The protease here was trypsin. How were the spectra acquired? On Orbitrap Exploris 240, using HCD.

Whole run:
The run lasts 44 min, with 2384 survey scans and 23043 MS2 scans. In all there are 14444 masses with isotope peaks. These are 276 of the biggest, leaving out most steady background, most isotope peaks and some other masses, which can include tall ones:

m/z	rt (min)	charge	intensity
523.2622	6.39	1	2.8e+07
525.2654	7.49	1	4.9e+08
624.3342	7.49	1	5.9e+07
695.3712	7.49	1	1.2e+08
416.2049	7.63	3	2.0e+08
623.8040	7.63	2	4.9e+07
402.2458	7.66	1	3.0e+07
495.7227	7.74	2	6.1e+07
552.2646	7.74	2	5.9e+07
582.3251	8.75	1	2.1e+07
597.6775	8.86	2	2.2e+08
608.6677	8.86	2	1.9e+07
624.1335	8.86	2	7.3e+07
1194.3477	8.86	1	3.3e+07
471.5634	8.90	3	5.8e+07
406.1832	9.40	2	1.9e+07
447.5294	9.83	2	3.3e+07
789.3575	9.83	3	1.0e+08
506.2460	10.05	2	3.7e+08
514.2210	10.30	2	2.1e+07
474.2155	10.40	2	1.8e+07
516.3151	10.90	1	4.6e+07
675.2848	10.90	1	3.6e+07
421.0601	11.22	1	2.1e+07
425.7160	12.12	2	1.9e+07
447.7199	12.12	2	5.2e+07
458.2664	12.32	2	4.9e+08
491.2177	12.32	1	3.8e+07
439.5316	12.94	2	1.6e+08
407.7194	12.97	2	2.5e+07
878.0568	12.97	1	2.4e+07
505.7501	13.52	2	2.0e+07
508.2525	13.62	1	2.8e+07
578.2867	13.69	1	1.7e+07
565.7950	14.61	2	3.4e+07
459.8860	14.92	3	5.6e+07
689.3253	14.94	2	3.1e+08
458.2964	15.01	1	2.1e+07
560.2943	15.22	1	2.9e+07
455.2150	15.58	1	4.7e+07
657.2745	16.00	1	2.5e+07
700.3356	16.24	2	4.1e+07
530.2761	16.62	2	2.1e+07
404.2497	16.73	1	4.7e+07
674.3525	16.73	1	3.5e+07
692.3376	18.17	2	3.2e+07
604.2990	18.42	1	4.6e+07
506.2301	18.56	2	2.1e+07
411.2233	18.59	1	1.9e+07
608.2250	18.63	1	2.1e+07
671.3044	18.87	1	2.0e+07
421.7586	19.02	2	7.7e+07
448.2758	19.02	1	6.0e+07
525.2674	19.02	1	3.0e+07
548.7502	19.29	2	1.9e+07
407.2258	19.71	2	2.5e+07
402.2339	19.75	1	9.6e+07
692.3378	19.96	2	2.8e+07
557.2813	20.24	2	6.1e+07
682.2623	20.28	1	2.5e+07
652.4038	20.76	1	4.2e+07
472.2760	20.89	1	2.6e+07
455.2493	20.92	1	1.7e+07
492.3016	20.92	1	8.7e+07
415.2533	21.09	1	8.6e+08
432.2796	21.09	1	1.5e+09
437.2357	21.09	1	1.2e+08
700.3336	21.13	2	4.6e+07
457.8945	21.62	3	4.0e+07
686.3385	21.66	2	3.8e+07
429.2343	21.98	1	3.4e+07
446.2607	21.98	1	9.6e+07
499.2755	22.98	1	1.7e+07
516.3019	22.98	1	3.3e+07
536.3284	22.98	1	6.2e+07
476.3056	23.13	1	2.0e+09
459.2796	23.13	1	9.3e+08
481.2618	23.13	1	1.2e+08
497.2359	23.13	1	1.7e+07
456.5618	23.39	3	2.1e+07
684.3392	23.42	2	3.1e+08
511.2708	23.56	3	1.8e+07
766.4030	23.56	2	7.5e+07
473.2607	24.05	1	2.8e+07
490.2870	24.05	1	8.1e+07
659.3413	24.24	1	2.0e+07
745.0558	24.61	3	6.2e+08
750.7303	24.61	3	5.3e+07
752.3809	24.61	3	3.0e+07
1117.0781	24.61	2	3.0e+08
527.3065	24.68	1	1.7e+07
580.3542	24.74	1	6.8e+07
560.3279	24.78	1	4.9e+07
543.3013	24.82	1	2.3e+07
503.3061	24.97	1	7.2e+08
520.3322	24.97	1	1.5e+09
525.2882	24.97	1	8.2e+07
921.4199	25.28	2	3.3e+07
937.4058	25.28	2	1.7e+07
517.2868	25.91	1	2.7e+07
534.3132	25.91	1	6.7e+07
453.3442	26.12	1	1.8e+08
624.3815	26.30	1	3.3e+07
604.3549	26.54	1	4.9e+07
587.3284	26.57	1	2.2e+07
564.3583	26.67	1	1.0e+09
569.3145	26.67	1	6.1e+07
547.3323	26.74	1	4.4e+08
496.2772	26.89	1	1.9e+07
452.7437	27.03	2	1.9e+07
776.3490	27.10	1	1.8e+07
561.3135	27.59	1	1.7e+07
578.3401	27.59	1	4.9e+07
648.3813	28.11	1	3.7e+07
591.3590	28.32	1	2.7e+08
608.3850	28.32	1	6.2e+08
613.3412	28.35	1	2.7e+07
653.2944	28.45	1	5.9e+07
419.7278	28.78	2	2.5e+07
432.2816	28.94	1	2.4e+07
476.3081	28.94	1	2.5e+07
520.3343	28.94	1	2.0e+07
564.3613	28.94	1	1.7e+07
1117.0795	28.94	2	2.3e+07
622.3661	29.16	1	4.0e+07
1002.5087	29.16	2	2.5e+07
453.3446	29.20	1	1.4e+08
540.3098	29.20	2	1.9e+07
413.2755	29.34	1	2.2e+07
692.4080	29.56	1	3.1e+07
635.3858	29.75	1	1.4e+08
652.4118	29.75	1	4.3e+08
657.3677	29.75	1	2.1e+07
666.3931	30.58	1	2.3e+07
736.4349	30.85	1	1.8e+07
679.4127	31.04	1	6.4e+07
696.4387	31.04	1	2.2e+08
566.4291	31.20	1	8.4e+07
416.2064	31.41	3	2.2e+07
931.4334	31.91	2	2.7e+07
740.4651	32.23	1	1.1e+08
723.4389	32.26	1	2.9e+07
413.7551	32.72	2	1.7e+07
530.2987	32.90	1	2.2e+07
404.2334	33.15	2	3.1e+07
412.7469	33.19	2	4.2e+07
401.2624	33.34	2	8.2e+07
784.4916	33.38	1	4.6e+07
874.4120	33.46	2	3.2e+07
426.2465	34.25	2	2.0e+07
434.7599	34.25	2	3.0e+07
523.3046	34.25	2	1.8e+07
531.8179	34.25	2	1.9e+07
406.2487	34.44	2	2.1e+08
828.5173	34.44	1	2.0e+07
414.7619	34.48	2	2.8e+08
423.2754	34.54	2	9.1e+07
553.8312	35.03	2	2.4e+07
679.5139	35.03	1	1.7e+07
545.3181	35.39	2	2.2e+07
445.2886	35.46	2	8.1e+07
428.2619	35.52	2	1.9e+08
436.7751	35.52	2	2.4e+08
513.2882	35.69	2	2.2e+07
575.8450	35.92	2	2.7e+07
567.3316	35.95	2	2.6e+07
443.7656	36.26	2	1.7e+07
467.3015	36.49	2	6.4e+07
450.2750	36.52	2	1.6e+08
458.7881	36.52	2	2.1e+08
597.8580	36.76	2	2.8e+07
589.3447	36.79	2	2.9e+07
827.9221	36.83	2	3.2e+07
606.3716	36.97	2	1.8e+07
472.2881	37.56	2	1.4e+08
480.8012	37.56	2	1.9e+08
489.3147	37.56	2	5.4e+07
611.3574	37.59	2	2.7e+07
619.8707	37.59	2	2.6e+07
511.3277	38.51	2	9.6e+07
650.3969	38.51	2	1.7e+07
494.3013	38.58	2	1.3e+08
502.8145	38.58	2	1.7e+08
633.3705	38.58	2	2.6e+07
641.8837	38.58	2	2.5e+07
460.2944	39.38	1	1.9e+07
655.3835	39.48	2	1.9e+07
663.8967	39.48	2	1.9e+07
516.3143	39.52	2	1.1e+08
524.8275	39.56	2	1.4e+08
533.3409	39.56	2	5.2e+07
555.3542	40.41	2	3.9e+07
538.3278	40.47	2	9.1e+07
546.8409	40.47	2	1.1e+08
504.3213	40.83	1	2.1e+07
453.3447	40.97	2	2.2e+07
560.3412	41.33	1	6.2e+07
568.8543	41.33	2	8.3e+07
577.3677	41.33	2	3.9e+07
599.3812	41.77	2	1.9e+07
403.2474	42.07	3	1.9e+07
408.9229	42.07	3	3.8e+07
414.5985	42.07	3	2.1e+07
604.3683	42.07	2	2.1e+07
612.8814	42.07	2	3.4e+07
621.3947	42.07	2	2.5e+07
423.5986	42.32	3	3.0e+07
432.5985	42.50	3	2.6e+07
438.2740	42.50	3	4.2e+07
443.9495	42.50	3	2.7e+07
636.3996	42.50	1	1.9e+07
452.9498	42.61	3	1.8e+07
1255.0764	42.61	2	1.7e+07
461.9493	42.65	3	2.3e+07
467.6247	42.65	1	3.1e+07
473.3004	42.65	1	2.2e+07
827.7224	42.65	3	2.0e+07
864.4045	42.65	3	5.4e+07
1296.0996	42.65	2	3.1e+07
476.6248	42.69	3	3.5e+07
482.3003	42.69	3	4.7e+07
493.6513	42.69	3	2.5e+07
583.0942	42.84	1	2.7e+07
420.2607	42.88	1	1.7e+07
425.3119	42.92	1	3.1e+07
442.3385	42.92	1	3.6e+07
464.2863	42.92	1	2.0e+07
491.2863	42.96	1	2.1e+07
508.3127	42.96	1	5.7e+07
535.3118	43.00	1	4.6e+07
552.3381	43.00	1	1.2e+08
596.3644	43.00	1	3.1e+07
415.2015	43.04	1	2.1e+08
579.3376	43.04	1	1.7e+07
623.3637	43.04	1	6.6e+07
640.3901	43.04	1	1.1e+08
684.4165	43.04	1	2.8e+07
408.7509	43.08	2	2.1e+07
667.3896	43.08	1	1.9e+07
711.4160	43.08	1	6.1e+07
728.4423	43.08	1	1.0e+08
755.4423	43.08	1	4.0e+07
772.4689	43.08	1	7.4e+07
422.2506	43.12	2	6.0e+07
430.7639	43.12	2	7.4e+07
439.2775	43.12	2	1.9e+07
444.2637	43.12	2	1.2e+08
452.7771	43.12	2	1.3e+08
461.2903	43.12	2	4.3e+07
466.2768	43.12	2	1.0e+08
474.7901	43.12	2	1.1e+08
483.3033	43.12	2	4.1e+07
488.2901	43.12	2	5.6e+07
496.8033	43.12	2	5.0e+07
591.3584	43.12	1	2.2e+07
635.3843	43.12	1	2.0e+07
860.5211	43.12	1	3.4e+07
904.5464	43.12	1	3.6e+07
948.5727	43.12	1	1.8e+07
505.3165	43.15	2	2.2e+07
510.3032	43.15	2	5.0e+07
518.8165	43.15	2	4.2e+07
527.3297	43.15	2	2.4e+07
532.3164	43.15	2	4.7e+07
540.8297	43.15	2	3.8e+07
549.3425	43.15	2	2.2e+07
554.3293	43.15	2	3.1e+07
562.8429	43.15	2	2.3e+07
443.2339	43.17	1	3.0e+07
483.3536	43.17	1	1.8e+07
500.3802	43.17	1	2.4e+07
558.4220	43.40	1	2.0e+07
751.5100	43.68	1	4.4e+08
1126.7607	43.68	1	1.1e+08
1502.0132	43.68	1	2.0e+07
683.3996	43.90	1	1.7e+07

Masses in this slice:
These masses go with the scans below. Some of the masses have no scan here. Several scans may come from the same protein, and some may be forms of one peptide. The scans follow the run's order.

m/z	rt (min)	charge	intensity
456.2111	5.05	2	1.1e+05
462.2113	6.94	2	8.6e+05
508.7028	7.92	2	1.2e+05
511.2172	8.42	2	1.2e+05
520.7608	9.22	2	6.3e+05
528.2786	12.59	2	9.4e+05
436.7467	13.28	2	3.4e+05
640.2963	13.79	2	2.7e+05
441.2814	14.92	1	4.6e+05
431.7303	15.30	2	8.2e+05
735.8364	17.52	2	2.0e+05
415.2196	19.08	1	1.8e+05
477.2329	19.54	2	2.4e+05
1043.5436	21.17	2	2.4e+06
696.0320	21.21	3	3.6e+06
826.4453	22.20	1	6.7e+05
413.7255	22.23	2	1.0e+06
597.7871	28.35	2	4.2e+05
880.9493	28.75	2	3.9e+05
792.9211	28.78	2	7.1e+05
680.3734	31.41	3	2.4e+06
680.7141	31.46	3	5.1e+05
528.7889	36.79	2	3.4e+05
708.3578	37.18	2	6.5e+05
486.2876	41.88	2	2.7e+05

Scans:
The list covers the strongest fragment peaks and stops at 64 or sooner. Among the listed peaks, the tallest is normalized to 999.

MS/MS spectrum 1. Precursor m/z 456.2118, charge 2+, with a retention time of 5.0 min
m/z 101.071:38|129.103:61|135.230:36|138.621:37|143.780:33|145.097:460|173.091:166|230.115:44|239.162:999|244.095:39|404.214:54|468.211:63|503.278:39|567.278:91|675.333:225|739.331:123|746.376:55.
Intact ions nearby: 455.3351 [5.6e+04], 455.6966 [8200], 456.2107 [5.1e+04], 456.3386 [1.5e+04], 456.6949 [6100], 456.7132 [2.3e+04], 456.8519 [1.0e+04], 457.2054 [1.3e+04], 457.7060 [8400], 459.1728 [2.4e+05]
Marked peaks:
- y4, 468.211
- y5 +V, 567.278
- y7 +GD, 739.331
- b2 +TA, 173.091
- b3 +G, 230.115
- y1-18, 129.103
- y4-64, 404.214
- y5-64, 503.278
- y7-64, 675.333
- a2, 145.097
Best hit: TAGDVSSM(ox)K
Match confidence: almost certain

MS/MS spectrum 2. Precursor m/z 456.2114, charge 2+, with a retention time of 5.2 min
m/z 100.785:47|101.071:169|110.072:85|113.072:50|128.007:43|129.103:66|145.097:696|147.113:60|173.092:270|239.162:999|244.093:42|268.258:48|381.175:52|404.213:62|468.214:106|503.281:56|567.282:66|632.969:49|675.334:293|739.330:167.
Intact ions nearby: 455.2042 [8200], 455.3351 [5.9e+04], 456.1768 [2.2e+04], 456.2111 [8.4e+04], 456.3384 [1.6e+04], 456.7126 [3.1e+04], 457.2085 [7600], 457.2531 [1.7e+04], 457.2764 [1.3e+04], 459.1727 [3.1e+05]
The same precursor as scan 1 and at about the same time. Recurring here: that scan's b2, y4, y5 and y7.
Marked peaks:
- y1 +K, 147.113
- y4 +SSM(ox), 468.214
- y5 +V, 567.282
- y7 +GD, 739.330
- b2 +TA, 173.092
- y1-18, 129.103
- y4-64, 404.213
- y5-64, 503.281
- y7-64, 675.334
- a2, 145.097
- int AGD, 244.093
Best hit: TAGDVSSM(ox)K
Match confidence: almost certain

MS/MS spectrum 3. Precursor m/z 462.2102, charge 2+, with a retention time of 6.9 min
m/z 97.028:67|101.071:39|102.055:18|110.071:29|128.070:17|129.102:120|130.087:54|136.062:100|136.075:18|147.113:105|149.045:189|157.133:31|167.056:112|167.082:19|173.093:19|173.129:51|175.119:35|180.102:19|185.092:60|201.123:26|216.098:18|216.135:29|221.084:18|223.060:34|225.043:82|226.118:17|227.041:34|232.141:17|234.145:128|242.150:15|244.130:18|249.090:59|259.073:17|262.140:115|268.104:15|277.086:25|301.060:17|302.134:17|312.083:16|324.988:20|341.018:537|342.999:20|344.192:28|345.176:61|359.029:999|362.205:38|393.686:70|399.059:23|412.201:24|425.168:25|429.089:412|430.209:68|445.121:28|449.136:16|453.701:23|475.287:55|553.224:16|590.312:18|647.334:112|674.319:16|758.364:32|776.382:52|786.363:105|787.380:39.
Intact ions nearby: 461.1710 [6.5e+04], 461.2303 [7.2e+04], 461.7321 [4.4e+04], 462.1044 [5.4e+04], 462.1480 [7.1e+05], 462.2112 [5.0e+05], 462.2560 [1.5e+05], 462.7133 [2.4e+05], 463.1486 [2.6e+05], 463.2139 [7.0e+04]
Marked peaks:
- y1 +K, 147.113
- y2 +S, 234.145
- y3 +Q, 362.205
- y4 +L, 475.287
- y5 +D, 590.312
- y6 +G, 647.334
- y7 +E, 776.382
- b2 +M(ox)E, 277.086
- b4 +GD, 449.136
- y1-18, 129.102
- y1-17, 130.087
- y2-18, 216.135
- y3-18, 344.192
- y3-17, 345.176
- y7-18, 758.364
- b2-18, 259.073
- a2, 249.090
- p-64(2+), 430.209
- p-17(2+), 453.701
- imm. Q, 101.071
- imm. E, 102.055
Best hit: M(ox)EGDLQSK
Match confidence: almost certain

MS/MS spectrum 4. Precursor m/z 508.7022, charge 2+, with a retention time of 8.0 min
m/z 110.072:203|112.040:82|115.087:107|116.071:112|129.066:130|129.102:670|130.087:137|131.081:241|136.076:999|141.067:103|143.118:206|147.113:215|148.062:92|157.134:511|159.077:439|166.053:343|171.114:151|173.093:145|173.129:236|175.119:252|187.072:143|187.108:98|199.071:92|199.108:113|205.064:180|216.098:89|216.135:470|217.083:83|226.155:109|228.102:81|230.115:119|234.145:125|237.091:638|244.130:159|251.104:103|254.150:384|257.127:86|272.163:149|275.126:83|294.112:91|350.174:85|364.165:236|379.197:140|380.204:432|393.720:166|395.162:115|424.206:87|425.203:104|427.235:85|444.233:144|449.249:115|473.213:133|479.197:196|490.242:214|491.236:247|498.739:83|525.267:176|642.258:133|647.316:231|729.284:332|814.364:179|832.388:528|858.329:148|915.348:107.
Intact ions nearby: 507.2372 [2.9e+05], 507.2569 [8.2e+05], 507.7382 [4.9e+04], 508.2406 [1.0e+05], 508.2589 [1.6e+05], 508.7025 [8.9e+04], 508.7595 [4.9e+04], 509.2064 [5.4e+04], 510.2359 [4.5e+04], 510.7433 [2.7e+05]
Marked peaks:
- y1 +K, 147.113
- y3 +C(cam)G, 364.165
- y4 +D, 479.197
- y5 +Y, 642.258
- y6 +S, 729.284
- y7 +E, 858.329
- y8 +G, 915.348
- b2 +TG, 159.077
- y1-18, 129.102
- y1-17, 130.087
- y2-17, 187.108
- b2-18, 141.067
- a2, 131.081
- imm. Y, 136.076
Best hit: TGESYDC(cam)GK
Match confidence: almost certain

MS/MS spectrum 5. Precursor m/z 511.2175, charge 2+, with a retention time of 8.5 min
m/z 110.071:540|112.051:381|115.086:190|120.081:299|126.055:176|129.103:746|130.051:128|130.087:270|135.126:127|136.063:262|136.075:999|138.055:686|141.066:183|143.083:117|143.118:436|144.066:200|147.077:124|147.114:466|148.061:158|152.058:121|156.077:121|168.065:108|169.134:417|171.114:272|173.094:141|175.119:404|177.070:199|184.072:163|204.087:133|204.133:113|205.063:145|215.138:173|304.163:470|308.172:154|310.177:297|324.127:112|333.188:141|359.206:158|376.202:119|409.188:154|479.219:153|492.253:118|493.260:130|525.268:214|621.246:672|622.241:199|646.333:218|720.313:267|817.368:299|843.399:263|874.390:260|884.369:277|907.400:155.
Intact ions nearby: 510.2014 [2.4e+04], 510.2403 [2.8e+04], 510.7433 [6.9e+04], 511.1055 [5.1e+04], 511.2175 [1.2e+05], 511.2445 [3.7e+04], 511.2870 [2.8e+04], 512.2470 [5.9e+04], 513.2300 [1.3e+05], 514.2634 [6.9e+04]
Marked peaks:
- y1 +R, 175.119
- y2 +E, 304.163
- y5 +SDD, 621.246
- y6 +V, 720.313
- y7 +P, 817.368
- y7(2+), 409.188
- y8 +G, 874.390
- b2 +M(ox)G, 205.063
- b2-64, 141.066
- a2, 177.070
- p-64(2+), 479.219
Best hit: M(ox)GPVSDDER
Match confidence: almost certain

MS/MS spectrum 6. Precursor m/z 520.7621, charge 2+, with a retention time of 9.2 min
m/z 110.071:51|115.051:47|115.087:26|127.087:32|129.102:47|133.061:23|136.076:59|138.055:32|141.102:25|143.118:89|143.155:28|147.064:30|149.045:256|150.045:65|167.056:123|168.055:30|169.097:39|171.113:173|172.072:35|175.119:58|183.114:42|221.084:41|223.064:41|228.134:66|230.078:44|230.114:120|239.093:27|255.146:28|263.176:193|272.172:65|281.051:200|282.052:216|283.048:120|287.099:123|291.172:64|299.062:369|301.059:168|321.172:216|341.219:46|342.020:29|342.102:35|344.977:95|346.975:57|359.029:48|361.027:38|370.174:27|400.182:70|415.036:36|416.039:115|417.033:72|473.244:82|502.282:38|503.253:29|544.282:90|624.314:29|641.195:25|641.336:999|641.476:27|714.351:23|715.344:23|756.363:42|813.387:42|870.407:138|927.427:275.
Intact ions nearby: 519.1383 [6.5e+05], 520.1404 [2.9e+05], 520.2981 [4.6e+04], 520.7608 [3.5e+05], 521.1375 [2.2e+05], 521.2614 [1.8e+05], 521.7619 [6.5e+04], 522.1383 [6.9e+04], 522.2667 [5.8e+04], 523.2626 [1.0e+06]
Marked peaks:
- y1 +R, 175.119
- y2 +P, 272.172
- y4 +SN, 473.244
- y5 +A, 544.282
- y6 +P, 641.336
- y6(2+), 321.172
- y7 +D, 756.363
- y8 +G, 813.387
- y9 +G, 870.407
- y10 +G, 927.427
- b2 +LG, 171.113
- b3 +G, 228.134
- b5 +GD, 400.182
- y2-17, 255.146
- y6-17, 624.314
- y7-17(2+), 370.174
- a2, 143.118
- int GG, 115.051
- int PA-28, 141.102
- int PA, 169.097
- int GGG, 172.072
- int GGD, 230.078
- int GGGD, 287.099
Best hit: LGGGDPASNPR
Match confidence: almost certain

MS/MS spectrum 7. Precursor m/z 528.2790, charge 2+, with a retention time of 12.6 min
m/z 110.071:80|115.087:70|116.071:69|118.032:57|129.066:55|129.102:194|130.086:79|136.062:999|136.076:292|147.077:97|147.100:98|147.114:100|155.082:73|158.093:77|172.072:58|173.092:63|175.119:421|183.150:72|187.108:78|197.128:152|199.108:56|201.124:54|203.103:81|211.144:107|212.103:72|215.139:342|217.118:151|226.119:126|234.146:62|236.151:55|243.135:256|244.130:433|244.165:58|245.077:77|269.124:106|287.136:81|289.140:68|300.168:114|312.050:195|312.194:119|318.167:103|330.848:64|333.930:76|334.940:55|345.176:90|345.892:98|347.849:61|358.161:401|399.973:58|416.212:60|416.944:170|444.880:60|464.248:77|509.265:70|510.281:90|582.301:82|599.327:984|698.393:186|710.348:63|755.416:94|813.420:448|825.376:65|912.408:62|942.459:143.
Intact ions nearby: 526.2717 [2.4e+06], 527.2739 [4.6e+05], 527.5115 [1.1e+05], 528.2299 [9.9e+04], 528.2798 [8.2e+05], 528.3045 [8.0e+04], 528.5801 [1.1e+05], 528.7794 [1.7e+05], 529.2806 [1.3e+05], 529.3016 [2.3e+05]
Marked peaks:
- y1 +R, 175.119
- y5, 599.327
- y5(2+), 300.168
- y6 +V, 698.393
- y7 +D, 813.420
- y8 +E, 942.459
- b2 +IE, 243.135
- b3 +D, 358.161
- y1-17, 158.093
- y5-17, 582.301
- a2, 215.139
Best hit: IEDVPQAQR
Match confidence: almost certain

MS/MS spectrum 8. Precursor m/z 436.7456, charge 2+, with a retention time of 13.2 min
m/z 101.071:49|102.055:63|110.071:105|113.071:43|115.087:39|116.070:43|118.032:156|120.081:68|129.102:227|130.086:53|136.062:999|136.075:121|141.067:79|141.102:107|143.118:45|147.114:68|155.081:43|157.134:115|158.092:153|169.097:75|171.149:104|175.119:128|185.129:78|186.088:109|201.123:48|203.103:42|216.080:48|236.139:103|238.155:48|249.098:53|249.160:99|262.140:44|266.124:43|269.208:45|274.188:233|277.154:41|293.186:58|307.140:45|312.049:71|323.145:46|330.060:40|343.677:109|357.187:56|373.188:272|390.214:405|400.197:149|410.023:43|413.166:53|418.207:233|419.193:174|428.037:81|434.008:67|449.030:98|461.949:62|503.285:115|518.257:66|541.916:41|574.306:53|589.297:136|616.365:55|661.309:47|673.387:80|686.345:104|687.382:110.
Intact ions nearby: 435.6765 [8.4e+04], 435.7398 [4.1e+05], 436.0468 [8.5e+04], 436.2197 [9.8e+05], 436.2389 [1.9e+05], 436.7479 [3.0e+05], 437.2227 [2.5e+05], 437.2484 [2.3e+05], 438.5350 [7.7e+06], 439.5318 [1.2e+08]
Marked peaks:
- y1 +K, 147.114
- y2 +D, 262.140
- y4 +LQ, 503.285
- y5 +I, 616.365
- b2 +NA, 186.088
- y1-18, 129.102
- y1-17, 130.086
- a2, 158.092
- imm. Q, 101.071
Best hit: NAAILQDK
Match confidence: highly likely

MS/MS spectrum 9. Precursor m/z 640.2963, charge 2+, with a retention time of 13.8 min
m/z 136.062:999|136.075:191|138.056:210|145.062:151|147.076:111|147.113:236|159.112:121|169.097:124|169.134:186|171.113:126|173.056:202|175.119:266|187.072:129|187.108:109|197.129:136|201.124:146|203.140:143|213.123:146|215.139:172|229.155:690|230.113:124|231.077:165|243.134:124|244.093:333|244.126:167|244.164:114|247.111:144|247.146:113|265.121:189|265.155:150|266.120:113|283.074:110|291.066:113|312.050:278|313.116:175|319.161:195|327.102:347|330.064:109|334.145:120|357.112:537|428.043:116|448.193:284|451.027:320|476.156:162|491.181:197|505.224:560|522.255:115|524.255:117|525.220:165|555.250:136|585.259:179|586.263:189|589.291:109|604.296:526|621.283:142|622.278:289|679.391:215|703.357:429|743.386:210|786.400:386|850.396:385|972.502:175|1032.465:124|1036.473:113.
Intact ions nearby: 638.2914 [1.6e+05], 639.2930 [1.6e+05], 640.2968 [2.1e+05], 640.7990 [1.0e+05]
Marked peaks:
- y1 +K, 147.113
- y3 +GD, 319.161
- y5 +GE, 505.224
- y6 +V, 604.296
- y7 +V, 703.357
- y8 +M(ox), 850.396
- b2 +GD, 173.056
- b3 +A, 244.093
- y2-18, 244.126
- y8-64, 786.400
- y10-64, 972.502
- b4-18, 313.116
- a2, 145.062
- int SVM(ox), 334.145
Best hit: GDASVM(ox)VVGEGDK
Match confidence: almost certain

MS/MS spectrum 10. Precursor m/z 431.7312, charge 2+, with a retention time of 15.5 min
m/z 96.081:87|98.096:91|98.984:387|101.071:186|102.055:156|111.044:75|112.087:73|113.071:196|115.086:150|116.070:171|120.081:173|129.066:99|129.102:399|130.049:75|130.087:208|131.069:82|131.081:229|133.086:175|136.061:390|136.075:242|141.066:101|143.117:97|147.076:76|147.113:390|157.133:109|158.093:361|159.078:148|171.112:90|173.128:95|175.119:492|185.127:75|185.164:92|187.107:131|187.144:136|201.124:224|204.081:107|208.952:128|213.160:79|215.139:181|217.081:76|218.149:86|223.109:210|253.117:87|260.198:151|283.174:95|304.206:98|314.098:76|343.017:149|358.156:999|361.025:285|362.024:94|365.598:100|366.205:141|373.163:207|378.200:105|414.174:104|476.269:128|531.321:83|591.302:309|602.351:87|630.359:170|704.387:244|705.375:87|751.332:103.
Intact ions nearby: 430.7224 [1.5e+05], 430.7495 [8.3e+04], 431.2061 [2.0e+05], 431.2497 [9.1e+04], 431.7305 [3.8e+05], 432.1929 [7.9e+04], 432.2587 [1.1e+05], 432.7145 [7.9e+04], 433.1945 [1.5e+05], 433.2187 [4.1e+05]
Marked peaks:
- y1 +K, 147.113
- y2 +L, 260.198
- y4 +ES, 476.269
- y5 +D, 591.302
- y6 +L, 704.387
- b2 +GT, 159.078
- y1-18, 129.102
- y1-17, 130.087
- b2-18, 141.066
- a2, 131.081
- imm. E, 102.055
Best hit: GTLDESLK
Match confidence: almost certain

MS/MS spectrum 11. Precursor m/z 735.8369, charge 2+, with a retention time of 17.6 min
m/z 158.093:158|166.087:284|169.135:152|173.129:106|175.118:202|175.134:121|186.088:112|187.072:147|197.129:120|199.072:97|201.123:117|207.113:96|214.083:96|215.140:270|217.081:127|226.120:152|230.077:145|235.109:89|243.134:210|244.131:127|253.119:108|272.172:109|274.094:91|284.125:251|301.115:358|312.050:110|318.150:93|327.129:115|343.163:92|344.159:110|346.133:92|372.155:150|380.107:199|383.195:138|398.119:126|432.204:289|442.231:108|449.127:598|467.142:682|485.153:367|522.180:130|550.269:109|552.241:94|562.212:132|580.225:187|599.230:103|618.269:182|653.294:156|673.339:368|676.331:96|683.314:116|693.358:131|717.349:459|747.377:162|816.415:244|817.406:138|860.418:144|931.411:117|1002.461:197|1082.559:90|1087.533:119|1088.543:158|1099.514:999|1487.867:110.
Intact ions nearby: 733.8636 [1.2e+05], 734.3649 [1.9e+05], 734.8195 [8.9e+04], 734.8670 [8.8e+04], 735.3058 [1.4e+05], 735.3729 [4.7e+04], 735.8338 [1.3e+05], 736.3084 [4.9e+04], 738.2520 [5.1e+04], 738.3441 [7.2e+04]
Marked peaks:
- y1 +R, 175.118
- y2 +P, 272.172
- y3 +C(cam), 432.204
- y5 +AD, 618.269
- y7 +VV, 816.415
- y9 +AD, 1002.461
- y10 +P, 1099.514
- y10(2+), 550.269
- b2 +AD, 187.072
- b3 +N, 301.115
- b4 +A, 372.155
- y1-17, 158.093
- a4, 344.159
- int PAD, 284.125
- int PADV, 383.195
Best hit: ADNAPADVVADC(cam)PR
Match confidence: almost certain

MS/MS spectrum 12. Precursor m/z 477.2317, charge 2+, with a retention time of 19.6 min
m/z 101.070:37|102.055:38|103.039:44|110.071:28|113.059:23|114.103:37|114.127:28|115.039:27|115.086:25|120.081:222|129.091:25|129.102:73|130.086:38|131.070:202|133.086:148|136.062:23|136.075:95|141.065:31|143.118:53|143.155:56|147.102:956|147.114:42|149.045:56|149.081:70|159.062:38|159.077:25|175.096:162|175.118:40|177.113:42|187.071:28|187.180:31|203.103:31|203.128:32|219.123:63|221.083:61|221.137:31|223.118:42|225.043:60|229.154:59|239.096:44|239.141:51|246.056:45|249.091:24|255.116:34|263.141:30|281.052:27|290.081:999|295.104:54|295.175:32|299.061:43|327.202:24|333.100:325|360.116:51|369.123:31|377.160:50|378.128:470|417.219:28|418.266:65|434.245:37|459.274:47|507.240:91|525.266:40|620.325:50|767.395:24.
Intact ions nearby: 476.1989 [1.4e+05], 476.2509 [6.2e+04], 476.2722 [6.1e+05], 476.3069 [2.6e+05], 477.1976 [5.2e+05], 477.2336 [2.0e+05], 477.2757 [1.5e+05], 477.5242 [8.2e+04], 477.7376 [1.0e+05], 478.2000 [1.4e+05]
Marked peaks:
- y1 +K, 147.114
- y5, 507.240
- y6 +L, 620.325
- y7 +F, 767.395
- b2 +AD, 187.071
- y1-18, 129.102
- y1-17, 130.086
- a2, 159.077
- imm. F, 120.081
Best hit: ADFLSSADK
Match confidence: highly likely

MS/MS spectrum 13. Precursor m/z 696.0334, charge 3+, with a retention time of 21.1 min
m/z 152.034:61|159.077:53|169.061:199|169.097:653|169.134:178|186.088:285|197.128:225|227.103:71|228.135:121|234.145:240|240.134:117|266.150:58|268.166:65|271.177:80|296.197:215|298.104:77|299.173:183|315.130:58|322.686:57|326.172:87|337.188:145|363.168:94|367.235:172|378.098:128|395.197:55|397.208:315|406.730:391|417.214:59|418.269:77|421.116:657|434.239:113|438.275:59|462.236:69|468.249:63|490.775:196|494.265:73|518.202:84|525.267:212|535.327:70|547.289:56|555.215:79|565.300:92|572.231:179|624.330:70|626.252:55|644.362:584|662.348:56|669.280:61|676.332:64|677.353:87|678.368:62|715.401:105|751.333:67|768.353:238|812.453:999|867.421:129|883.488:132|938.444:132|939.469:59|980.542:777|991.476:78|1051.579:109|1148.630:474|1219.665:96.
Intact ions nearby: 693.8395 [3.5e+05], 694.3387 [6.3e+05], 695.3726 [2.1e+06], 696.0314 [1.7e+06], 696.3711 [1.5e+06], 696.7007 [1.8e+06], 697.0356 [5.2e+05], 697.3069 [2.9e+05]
Marked peaks:
- y4, 418.269
- y6 +PE, 644.362
- y6(2+), 322.686
- y7 +A, 715.401
- y8 +P, 812.453
- y8(2+), 406.730
- y9 +A, 883.488
- y10 +P, 980.542
- y10(2+), 490.775
- y11 +A, 1051.579
- y12 +P, 1148.630
- y13 +A, 1219.665
- b2 +GQ, 186.088
- b3 +E, 315.130
- b6 +DAA, 572.231
- b7 +P, 669.280
- b8 +V, 768.353
- b9 +V, 867.421
- b2-17, 169.061
- b3-17, 298.104
- b8-17, 751.333
- int AP, 169.097
- int PV-28, 169.134
- int PV, 197.128
- int PE, 227.103
- int AAP, 240.134
- int PAP, 266.150
- int APV, 268.166
- int PVV, 296.197
- int PEV, 326.172
- int APAP, 337.188
- int APVV, 367.235
- int APEV, 397.208
- int PAPAP, 434.239
- int PAPEV, 494.265
- int PVVAPA, 535.327
- int PAPEVA, 565.300
Best hit: GQEDAAPVVAPAPAPAPEVATK
Match confidence: almost certain

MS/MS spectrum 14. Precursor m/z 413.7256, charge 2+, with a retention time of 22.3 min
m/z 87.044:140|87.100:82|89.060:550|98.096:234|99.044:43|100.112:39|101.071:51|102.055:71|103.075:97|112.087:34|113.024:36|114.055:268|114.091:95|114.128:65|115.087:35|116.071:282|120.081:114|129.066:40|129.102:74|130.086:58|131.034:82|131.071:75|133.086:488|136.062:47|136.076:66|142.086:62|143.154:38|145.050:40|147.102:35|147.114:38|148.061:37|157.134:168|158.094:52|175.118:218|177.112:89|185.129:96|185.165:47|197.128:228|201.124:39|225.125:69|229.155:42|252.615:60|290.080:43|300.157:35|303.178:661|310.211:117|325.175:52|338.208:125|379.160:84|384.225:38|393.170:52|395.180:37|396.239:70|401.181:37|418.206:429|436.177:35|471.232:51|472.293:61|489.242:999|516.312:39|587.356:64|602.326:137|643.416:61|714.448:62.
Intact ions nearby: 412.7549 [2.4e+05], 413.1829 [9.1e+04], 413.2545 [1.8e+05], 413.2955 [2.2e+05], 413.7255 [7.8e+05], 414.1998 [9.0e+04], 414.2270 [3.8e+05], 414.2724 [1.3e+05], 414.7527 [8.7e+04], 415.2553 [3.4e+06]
Marked peaks:
- y1 +R, 175.118
- y3 +GA, 303.178
- y4 +D, 418.206
- y5 +A, 489.242
- y6 +I, 602.326
- b2 +(pyro)-QL, 225.125
- b3 +I, 338.208
- y1-17, 158.094
- y4-17, 401.181
- y5-18, 471.232
- a2, 197.128
- a3, 310.211
- int IAD, 300.157
- imm. Q, 101.071
- imm. R-17, 112.087
Best hit: (pyro)-QLIADGAR
Match confidence: almost certain

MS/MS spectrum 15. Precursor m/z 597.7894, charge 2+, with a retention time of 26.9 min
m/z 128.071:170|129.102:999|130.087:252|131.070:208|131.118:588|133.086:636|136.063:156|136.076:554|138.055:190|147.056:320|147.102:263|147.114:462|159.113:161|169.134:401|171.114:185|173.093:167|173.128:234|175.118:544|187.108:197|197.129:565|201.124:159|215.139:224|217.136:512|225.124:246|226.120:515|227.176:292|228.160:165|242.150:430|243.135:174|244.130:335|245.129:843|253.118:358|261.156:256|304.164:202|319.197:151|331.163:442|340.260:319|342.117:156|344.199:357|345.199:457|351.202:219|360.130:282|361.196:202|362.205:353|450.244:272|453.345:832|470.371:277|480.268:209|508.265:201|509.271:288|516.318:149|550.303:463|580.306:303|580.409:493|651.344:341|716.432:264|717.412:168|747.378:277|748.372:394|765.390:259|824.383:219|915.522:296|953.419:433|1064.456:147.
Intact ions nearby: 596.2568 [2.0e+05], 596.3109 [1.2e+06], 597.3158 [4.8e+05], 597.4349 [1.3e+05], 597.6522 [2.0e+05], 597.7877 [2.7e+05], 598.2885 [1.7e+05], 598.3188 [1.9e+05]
Marked peaks:
- y1 +K, 147.114
- y2 +N, 261.156
- y3 +T, 362.205
- y4 +F, 509.271
- y5 +A, 580.306
- y7 +DE, 824.383
- y8 +E, 953.419
- b2 +LQ, 242.150
- y1-18, 129.102
- y1-17, 130.087
- y2-17, 244.130
- y3-18, 344.199
- y9-17, 1064.456
- b2-17, 225.124
Best hit: LQEDEAFTNK
Match confidence: almost certain

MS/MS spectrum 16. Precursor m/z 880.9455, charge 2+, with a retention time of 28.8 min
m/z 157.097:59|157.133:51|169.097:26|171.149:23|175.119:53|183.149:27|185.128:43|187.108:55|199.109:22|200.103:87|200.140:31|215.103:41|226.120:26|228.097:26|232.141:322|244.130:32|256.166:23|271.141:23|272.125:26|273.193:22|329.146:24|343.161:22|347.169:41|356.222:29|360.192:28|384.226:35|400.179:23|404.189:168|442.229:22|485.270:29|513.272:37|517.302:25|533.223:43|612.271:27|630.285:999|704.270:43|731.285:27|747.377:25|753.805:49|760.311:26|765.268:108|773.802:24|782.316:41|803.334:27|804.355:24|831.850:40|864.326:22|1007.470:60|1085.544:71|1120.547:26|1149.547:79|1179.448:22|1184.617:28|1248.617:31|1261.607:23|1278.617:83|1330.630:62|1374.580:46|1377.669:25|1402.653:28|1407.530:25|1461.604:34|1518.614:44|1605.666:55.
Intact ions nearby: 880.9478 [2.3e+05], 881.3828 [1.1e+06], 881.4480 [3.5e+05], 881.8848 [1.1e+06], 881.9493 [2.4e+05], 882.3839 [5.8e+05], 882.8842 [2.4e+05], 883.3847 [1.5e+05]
Marked peaks:
- y4, 517.302
- y10, 1149.547
- y11 +V, 1248.617
- b3 +AAG, 200.103
- b4 +A, 271.141
- b5 +E, 400.179
- b6 +L, 513.272
- y10-64, 1085.544
- y11-64, 1184.617
- a6, 485.270
Best hit: AAGAELVGM(ox)EDLAEQIK
Match confidence: highly likely
Probably co-isolated: AIAQVGTISANSDETVGK, 2+, precursor 880.95. Ions: b2 185.128, b3 256.166, b4 384.226, y10 1007.470, y11 1120.547, y13 1278.617

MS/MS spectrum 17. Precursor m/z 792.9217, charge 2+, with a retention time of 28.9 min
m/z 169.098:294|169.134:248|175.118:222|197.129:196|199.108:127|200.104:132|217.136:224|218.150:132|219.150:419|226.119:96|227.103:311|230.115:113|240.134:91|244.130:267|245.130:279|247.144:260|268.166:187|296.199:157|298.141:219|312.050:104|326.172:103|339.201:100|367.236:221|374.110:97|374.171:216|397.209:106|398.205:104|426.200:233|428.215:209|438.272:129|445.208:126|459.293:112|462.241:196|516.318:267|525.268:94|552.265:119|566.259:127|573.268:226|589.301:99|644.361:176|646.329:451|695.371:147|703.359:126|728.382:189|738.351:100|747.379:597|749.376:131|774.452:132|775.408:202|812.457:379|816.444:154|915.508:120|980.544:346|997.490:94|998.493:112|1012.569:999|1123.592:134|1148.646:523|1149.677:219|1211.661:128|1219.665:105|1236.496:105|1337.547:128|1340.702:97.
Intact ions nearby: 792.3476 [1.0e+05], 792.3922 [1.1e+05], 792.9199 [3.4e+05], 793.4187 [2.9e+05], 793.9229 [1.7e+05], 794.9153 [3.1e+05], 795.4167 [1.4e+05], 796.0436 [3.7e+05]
Marked peaks:
- y2 +AK, 218.150
- y4 +QL, 459.293
- y6 +ED, 703.359
- y7 +L, 816.444
- y8 +V, 915.508
- y9 +P, 1012.569
- y11 +AQ, 1211.661
- y12 +E, 1340.702
- b2 +FP, 245.130
- b3 +E, 374.171
- b4 +A, 445.208
- b5 +Q, 573.268
- y10-17, 1123.592
- a2, 217.136
- int PEA, 298.141
- int PEAQ, 426.200
- int DQLA, 428.215
- int QPVL, 438.272
Best hit: FPEAQPVLEDQLAK
Match confidence: almost certain

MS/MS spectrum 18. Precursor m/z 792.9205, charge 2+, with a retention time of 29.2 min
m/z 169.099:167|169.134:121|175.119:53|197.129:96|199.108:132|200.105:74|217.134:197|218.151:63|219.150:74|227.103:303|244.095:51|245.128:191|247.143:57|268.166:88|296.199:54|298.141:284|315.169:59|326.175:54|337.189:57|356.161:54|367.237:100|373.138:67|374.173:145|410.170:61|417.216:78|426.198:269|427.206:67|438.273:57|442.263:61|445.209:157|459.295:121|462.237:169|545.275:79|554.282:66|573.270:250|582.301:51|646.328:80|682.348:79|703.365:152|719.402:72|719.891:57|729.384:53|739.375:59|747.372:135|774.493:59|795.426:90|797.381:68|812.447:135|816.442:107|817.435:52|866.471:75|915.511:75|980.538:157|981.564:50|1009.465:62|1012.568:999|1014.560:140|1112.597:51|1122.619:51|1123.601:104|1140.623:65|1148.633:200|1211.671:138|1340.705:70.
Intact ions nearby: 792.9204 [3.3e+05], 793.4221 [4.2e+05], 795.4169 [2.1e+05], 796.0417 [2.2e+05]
The same precursor as scan 17 and at about the same time. Shared peaks include that scan's y2, y4, y6, y7, y8, y9, y11 and y12.
Marked peaks:
- y2 +AK, 218.151
- y4 +QL, 459.295
- y6 +ED, 703.365
- y7 +L, 816.442
- y8 +V, 915.511
- y9 +P, 1012.568
- y10 +Q, 1140.623
- y11 +A, 1211.671
- y12 +E, 1340.705
- b2 +FP, 245.128
- b3 +E, 374.173
- b4 +A, 445.209
- b5 +Q, 573.270
- y4-17, 442.263
- y10-18, 1122.619
- y10-17, 1123.601
- b3-18, 356.161
- a2, 217.134
- a4, 417.216
- a5, 545.275
- int PV-28, 169.134
- int PV, 197.129
- int PE-28, 199.108
- int AQ, 200.105
- int PE, 227.103
- int DQ, 244.095
- int PEA, 298.141
- int EDQ, 373.138
- int PEAQ, 426.198
- int QPVL, 438.273
- int PVLED, 554.282
Best hit: FPEAQPVLEDQLAK
Match confidence: almost certain

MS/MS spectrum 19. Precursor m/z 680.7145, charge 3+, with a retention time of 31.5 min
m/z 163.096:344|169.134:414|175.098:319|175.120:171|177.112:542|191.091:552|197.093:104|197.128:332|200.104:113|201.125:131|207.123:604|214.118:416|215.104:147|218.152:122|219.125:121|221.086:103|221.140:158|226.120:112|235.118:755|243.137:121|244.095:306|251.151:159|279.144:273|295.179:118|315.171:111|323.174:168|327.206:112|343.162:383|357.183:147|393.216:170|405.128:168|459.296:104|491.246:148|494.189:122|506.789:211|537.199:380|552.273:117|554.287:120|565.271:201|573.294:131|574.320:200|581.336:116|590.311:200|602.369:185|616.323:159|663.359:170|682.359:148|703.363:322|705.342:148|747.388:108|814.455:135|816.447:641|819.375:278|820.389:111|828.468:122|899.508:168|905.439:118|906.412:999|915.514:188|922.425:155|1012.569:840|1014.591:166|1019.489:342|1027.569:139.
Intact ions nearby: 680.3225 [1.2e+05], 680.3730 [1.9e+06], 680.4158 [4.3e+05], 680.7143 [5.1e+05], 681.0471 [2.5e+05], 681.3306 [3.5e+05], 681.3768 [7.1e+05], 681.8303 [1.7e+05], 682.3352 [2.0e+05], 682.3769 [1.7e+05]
Marked peaks:
- y2 +AK, 218.152
- y4 +QL, 459.296
- y5 +D, 574.320
- y6 +E, 703.363
- y7 +L, 816.447
- y8 +V, 915.514
- y9 +P, 1012.569
- y9(2+), 506.789
- b2 +VN, 214.118
- b3 +L, 327.206
- b5 +KF, 602.369
- b7 +PE, 828.468
- b8 +A, 899.508
- b9 +Q, 1027.569
- y2-17, 201.125
- b2-17, 197.093
- b10-17(2+), 554.287
Best hit: VNLKFPEAQPVLEDQLAK with an M+1 precursor
Match confidence: almost certain

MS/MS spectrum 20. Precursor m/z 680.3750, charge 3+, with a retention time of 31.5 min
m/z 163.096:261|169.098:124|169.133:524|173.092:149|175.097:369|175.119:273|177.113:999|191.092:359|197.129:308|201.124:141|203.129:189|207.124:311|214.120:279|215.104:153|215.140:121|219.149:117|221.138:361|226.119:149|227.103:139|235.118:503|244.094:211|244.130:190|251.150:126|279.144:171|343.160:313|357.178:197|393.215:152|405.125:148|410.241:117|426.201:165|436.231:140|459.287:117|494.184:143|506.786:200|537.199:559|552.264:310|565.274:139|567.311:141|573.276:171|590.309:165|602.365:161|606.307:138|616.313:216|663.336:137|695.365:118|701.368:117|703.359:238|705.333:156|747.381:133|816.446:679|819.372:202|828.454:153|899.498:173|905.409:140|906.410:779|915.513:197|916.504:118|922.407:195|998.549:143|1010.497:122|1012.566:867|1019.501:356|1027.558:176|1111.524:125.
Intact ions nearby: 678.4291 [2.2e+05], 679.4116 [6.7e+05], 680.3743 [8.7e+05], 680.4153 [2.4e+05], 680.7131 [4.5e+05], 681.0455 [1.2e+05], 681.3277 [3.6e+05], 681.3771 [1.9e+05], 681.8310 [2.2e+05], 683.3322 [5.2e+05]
Against scan 17, the neutral mass is about 454.27 Da heavier. Recurring here: scan 17's y4, y6, y7, y8 and y9. Shifted by that mass: scan 17's b3 to 828.454 (b7 here), b4 to 899.498 (b8 here), b5 to 1027.558 (b9 here).
Marked peaks:
- y4, 459.287
- y6 +ED, 703.359
- y7 +L, 816.446
- y8 +V, 915.513
- y9 +P, 1012.566
- y9(2+), 506.786
- b2 +VN, 214.120
- b5 +LKF, 602.365
- b7 +PE, 828.454
- b8 +A, 899.498
- b9 +Q, 1027.558
- y2-17, 201.124
- b4-18(2+), 219.149
- int DQL, 357.178
- int PEAQ, 426.201
Best hit: VNLKFPEAQPVLEDQLAK
Match confidence: highly likely
Probably co-isolated: VDQLSNDVNAMR, 2+, precursor 681.33. Ions: y1 175.119, b2 215.104, b3 343.160, y5 590.309, y6 705.333, y7 819.372, y8 906.410

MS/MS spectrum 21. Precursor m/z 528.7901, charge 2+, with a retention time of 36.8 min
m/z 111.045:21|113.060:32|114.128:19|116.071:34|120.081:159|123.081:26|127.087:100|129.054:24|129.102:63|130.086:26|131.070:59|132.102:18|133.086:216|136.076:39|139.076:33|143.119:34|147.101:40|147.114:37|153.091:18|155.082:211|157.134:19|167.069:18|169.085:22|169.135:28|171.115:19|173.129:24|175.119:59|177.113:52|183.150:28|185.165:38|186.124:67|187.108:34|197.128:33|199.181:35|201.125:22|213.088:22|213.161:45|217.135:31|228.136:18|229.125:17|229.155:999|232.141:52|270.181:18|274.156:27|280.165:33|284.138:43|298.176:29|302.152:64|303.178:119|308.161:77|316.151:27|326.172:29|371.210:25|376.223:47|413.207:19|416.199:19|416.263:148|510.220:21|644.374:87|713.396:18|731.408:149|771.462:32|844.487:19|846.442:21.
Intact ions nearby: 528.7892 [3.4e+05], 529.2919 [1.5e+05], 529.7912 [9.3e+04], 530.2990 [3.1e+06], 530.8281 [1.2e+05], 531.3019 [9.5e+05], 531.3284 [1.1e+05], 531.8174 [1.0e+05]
Marked peaks:
- y1 +R, 175.119
- y2 +G, 232.141
- y3 +A, 303.178
- y4 +I, 416.263
- y6 +DI, 644.374
- y7 +S, 731.408
- y8 +I, 844.487
- b2 +(pyro)-QT, 213.088
- b3 +I, 326.172
- b4 +S, 413.207
- y7-18, 713.396
- b3-18, 308.161
- b5-18, 510.220
- a3, 298.176
- int ISD, 316.151
Best hit: (pyro)-QTISDIIAGR
Match confidence: almost certain

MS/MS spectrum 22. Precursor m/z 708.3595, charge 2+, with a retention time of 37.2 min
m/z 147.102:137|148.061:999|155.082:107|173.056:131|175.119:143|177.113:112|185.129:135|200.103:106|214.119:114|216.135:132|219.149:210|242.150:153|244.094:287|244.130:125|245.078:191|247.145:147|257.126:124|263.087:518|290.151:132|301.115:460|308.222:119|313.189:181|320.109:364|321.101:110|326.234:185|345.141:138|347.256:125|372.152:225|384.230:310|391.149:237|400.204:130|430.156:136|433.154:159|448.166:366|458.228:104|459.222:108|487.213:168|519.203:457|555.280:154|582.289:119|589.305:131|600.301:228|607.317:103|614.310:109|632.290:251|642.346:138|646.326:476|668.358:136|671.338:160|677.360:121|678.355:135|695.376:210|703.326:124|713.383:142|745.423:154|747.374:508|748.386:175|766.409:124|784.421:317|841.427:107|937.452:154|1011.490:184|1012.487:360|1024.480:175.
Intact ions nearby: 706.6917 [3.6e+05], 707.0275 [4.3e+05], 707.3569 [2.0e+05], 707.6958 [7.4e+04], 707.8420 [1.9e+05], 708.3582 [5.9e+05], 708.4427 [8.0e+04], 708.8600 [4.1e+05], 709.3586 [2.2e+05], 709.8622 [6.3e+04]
Marked peaks:
- y1 +E, 148.061
- y2 +D, 263.087
- y3 +G, 320.109
- y4 +A, 391.149
- y5 +G, 448.166
- y6 +A, 519.203
- y7 +L, 632.290
- y8 +A, 703.326
- b3 +AAT, 244.130
- b5 +DQ, 487.213
- b6 +L, 600.301
- b7 +L, 713.383
- b8 +A, 784.421
- y2-18, 245.078
- y5-18, 430.156
- b6-18, 582.289
- b7-18, 695.376
- b8-18, 766.409
- a3, 216.135
- a5, 459.222
- int AGA, 200.103
- int LAG, 242.150
- int AGD, 244.094
- int AGAG, 257.126
- int GAGD, 301.115
- int ALAG, 313.189
- int TDQ, 345.141
- int TDQL, 458.228
Best hit: AATDQLLALAGAGDE
Match confidence: almost certain

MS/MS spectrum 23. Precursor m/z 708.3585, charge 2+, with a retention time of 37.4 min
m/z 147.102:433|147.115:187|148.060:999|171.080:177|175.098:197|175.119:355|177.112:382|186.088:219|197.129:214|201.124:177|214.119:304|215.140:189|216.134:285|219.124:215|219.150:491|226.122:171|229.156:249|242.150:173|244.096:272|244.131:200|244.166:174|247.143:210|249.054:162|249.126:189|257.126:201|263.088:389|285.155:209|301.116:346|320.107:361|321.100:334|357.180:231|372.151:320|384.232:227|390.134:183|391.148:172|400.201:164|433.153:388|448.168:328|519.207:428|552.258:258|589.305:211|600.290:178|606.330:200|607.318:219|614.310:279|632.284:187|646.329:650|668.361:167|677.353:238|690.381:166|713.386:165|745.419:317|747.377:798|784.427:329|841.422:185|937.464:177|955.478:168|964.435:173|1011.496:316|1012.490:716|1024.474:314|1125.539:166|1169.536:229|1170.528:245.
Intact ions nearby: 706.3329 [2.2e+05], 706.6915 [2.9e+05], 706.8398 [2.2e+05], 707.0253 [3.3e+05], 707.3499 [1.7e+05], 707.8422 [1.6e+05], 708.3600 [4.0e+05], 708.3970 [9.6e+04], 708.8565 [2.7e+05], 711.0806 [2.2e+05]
Same precursor as scan 22 and at about the same time. The peaks in common include scan 22's b8, y1, y2, y3, y4, y5, y6 and y7.
Marked peaks:
- y1 +E, 148.060
- y2 +D, 263.088
- y3 +G, 320.107
- y4 +A, 391.148
- y5 +G, 448.168
- y6 +A, 519.207
- y7 +L, 632.284
- b3 +AAT, 244.131
- b6 +DQL, 600.290
- b7 +L, 713.386
- b8 +A, 784.427
- b3-18, 226.122
- a3, 216.134
- int GAG, 186.088
- int LAG, 242.150
- int AGAG, 257.126
- int GAGD, 301.116
- int DQL, 357.180
Best hit: AATDQLLALAGAGDE
Match confidence: almost certain

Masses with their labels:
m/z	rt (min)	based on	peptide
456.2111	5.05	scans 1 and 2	TAGDVSSM(ox)K
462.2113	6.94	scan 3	M(ox)EGDLQSK
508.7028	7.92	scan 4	TGESYDC(cam)GK
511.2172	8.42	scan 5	M(ox)GPVSDDER
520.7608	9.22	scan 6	LGGGDPASNPR
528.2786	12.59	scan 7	IEDVPQAQR
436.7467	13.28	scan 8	NAAILQDK
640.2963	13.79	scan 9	GDASVM(ox)VVGEGDK
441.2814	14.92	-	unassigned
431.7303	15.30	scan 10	GTLDESLK
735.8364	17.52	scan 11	ADNAPADVVADC(cam)PR
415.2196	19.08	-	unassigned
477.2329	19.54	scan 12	ADFLSSADK
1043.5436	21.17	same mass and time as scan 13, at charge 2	GQEDAAPVVAPAPAPAPEVATK
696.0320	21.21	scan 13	GQEDAAPVVAPAPAPAPEVATK
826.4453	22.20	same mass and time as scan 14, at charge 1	(pyro)-QLIADGAR
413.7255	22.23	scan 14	(pyro)-QLIADGAR
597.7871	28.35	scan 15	LQEDEAFTNK
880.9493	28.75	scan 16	AAGAELVGM(ox)EDLAEQIK
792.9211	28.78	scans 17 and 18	FPEAQPVLEDQLAK
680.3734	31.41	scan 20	VNLKFPEAQPVLEDQLAK
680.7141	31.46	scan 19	VNLKFPEAQPVLEDQLAK with an M+1 precursor
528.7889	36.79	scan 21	(pyro)-QTISDIIAGR
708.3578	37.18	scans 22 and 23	AATDQLLALAGAGDE
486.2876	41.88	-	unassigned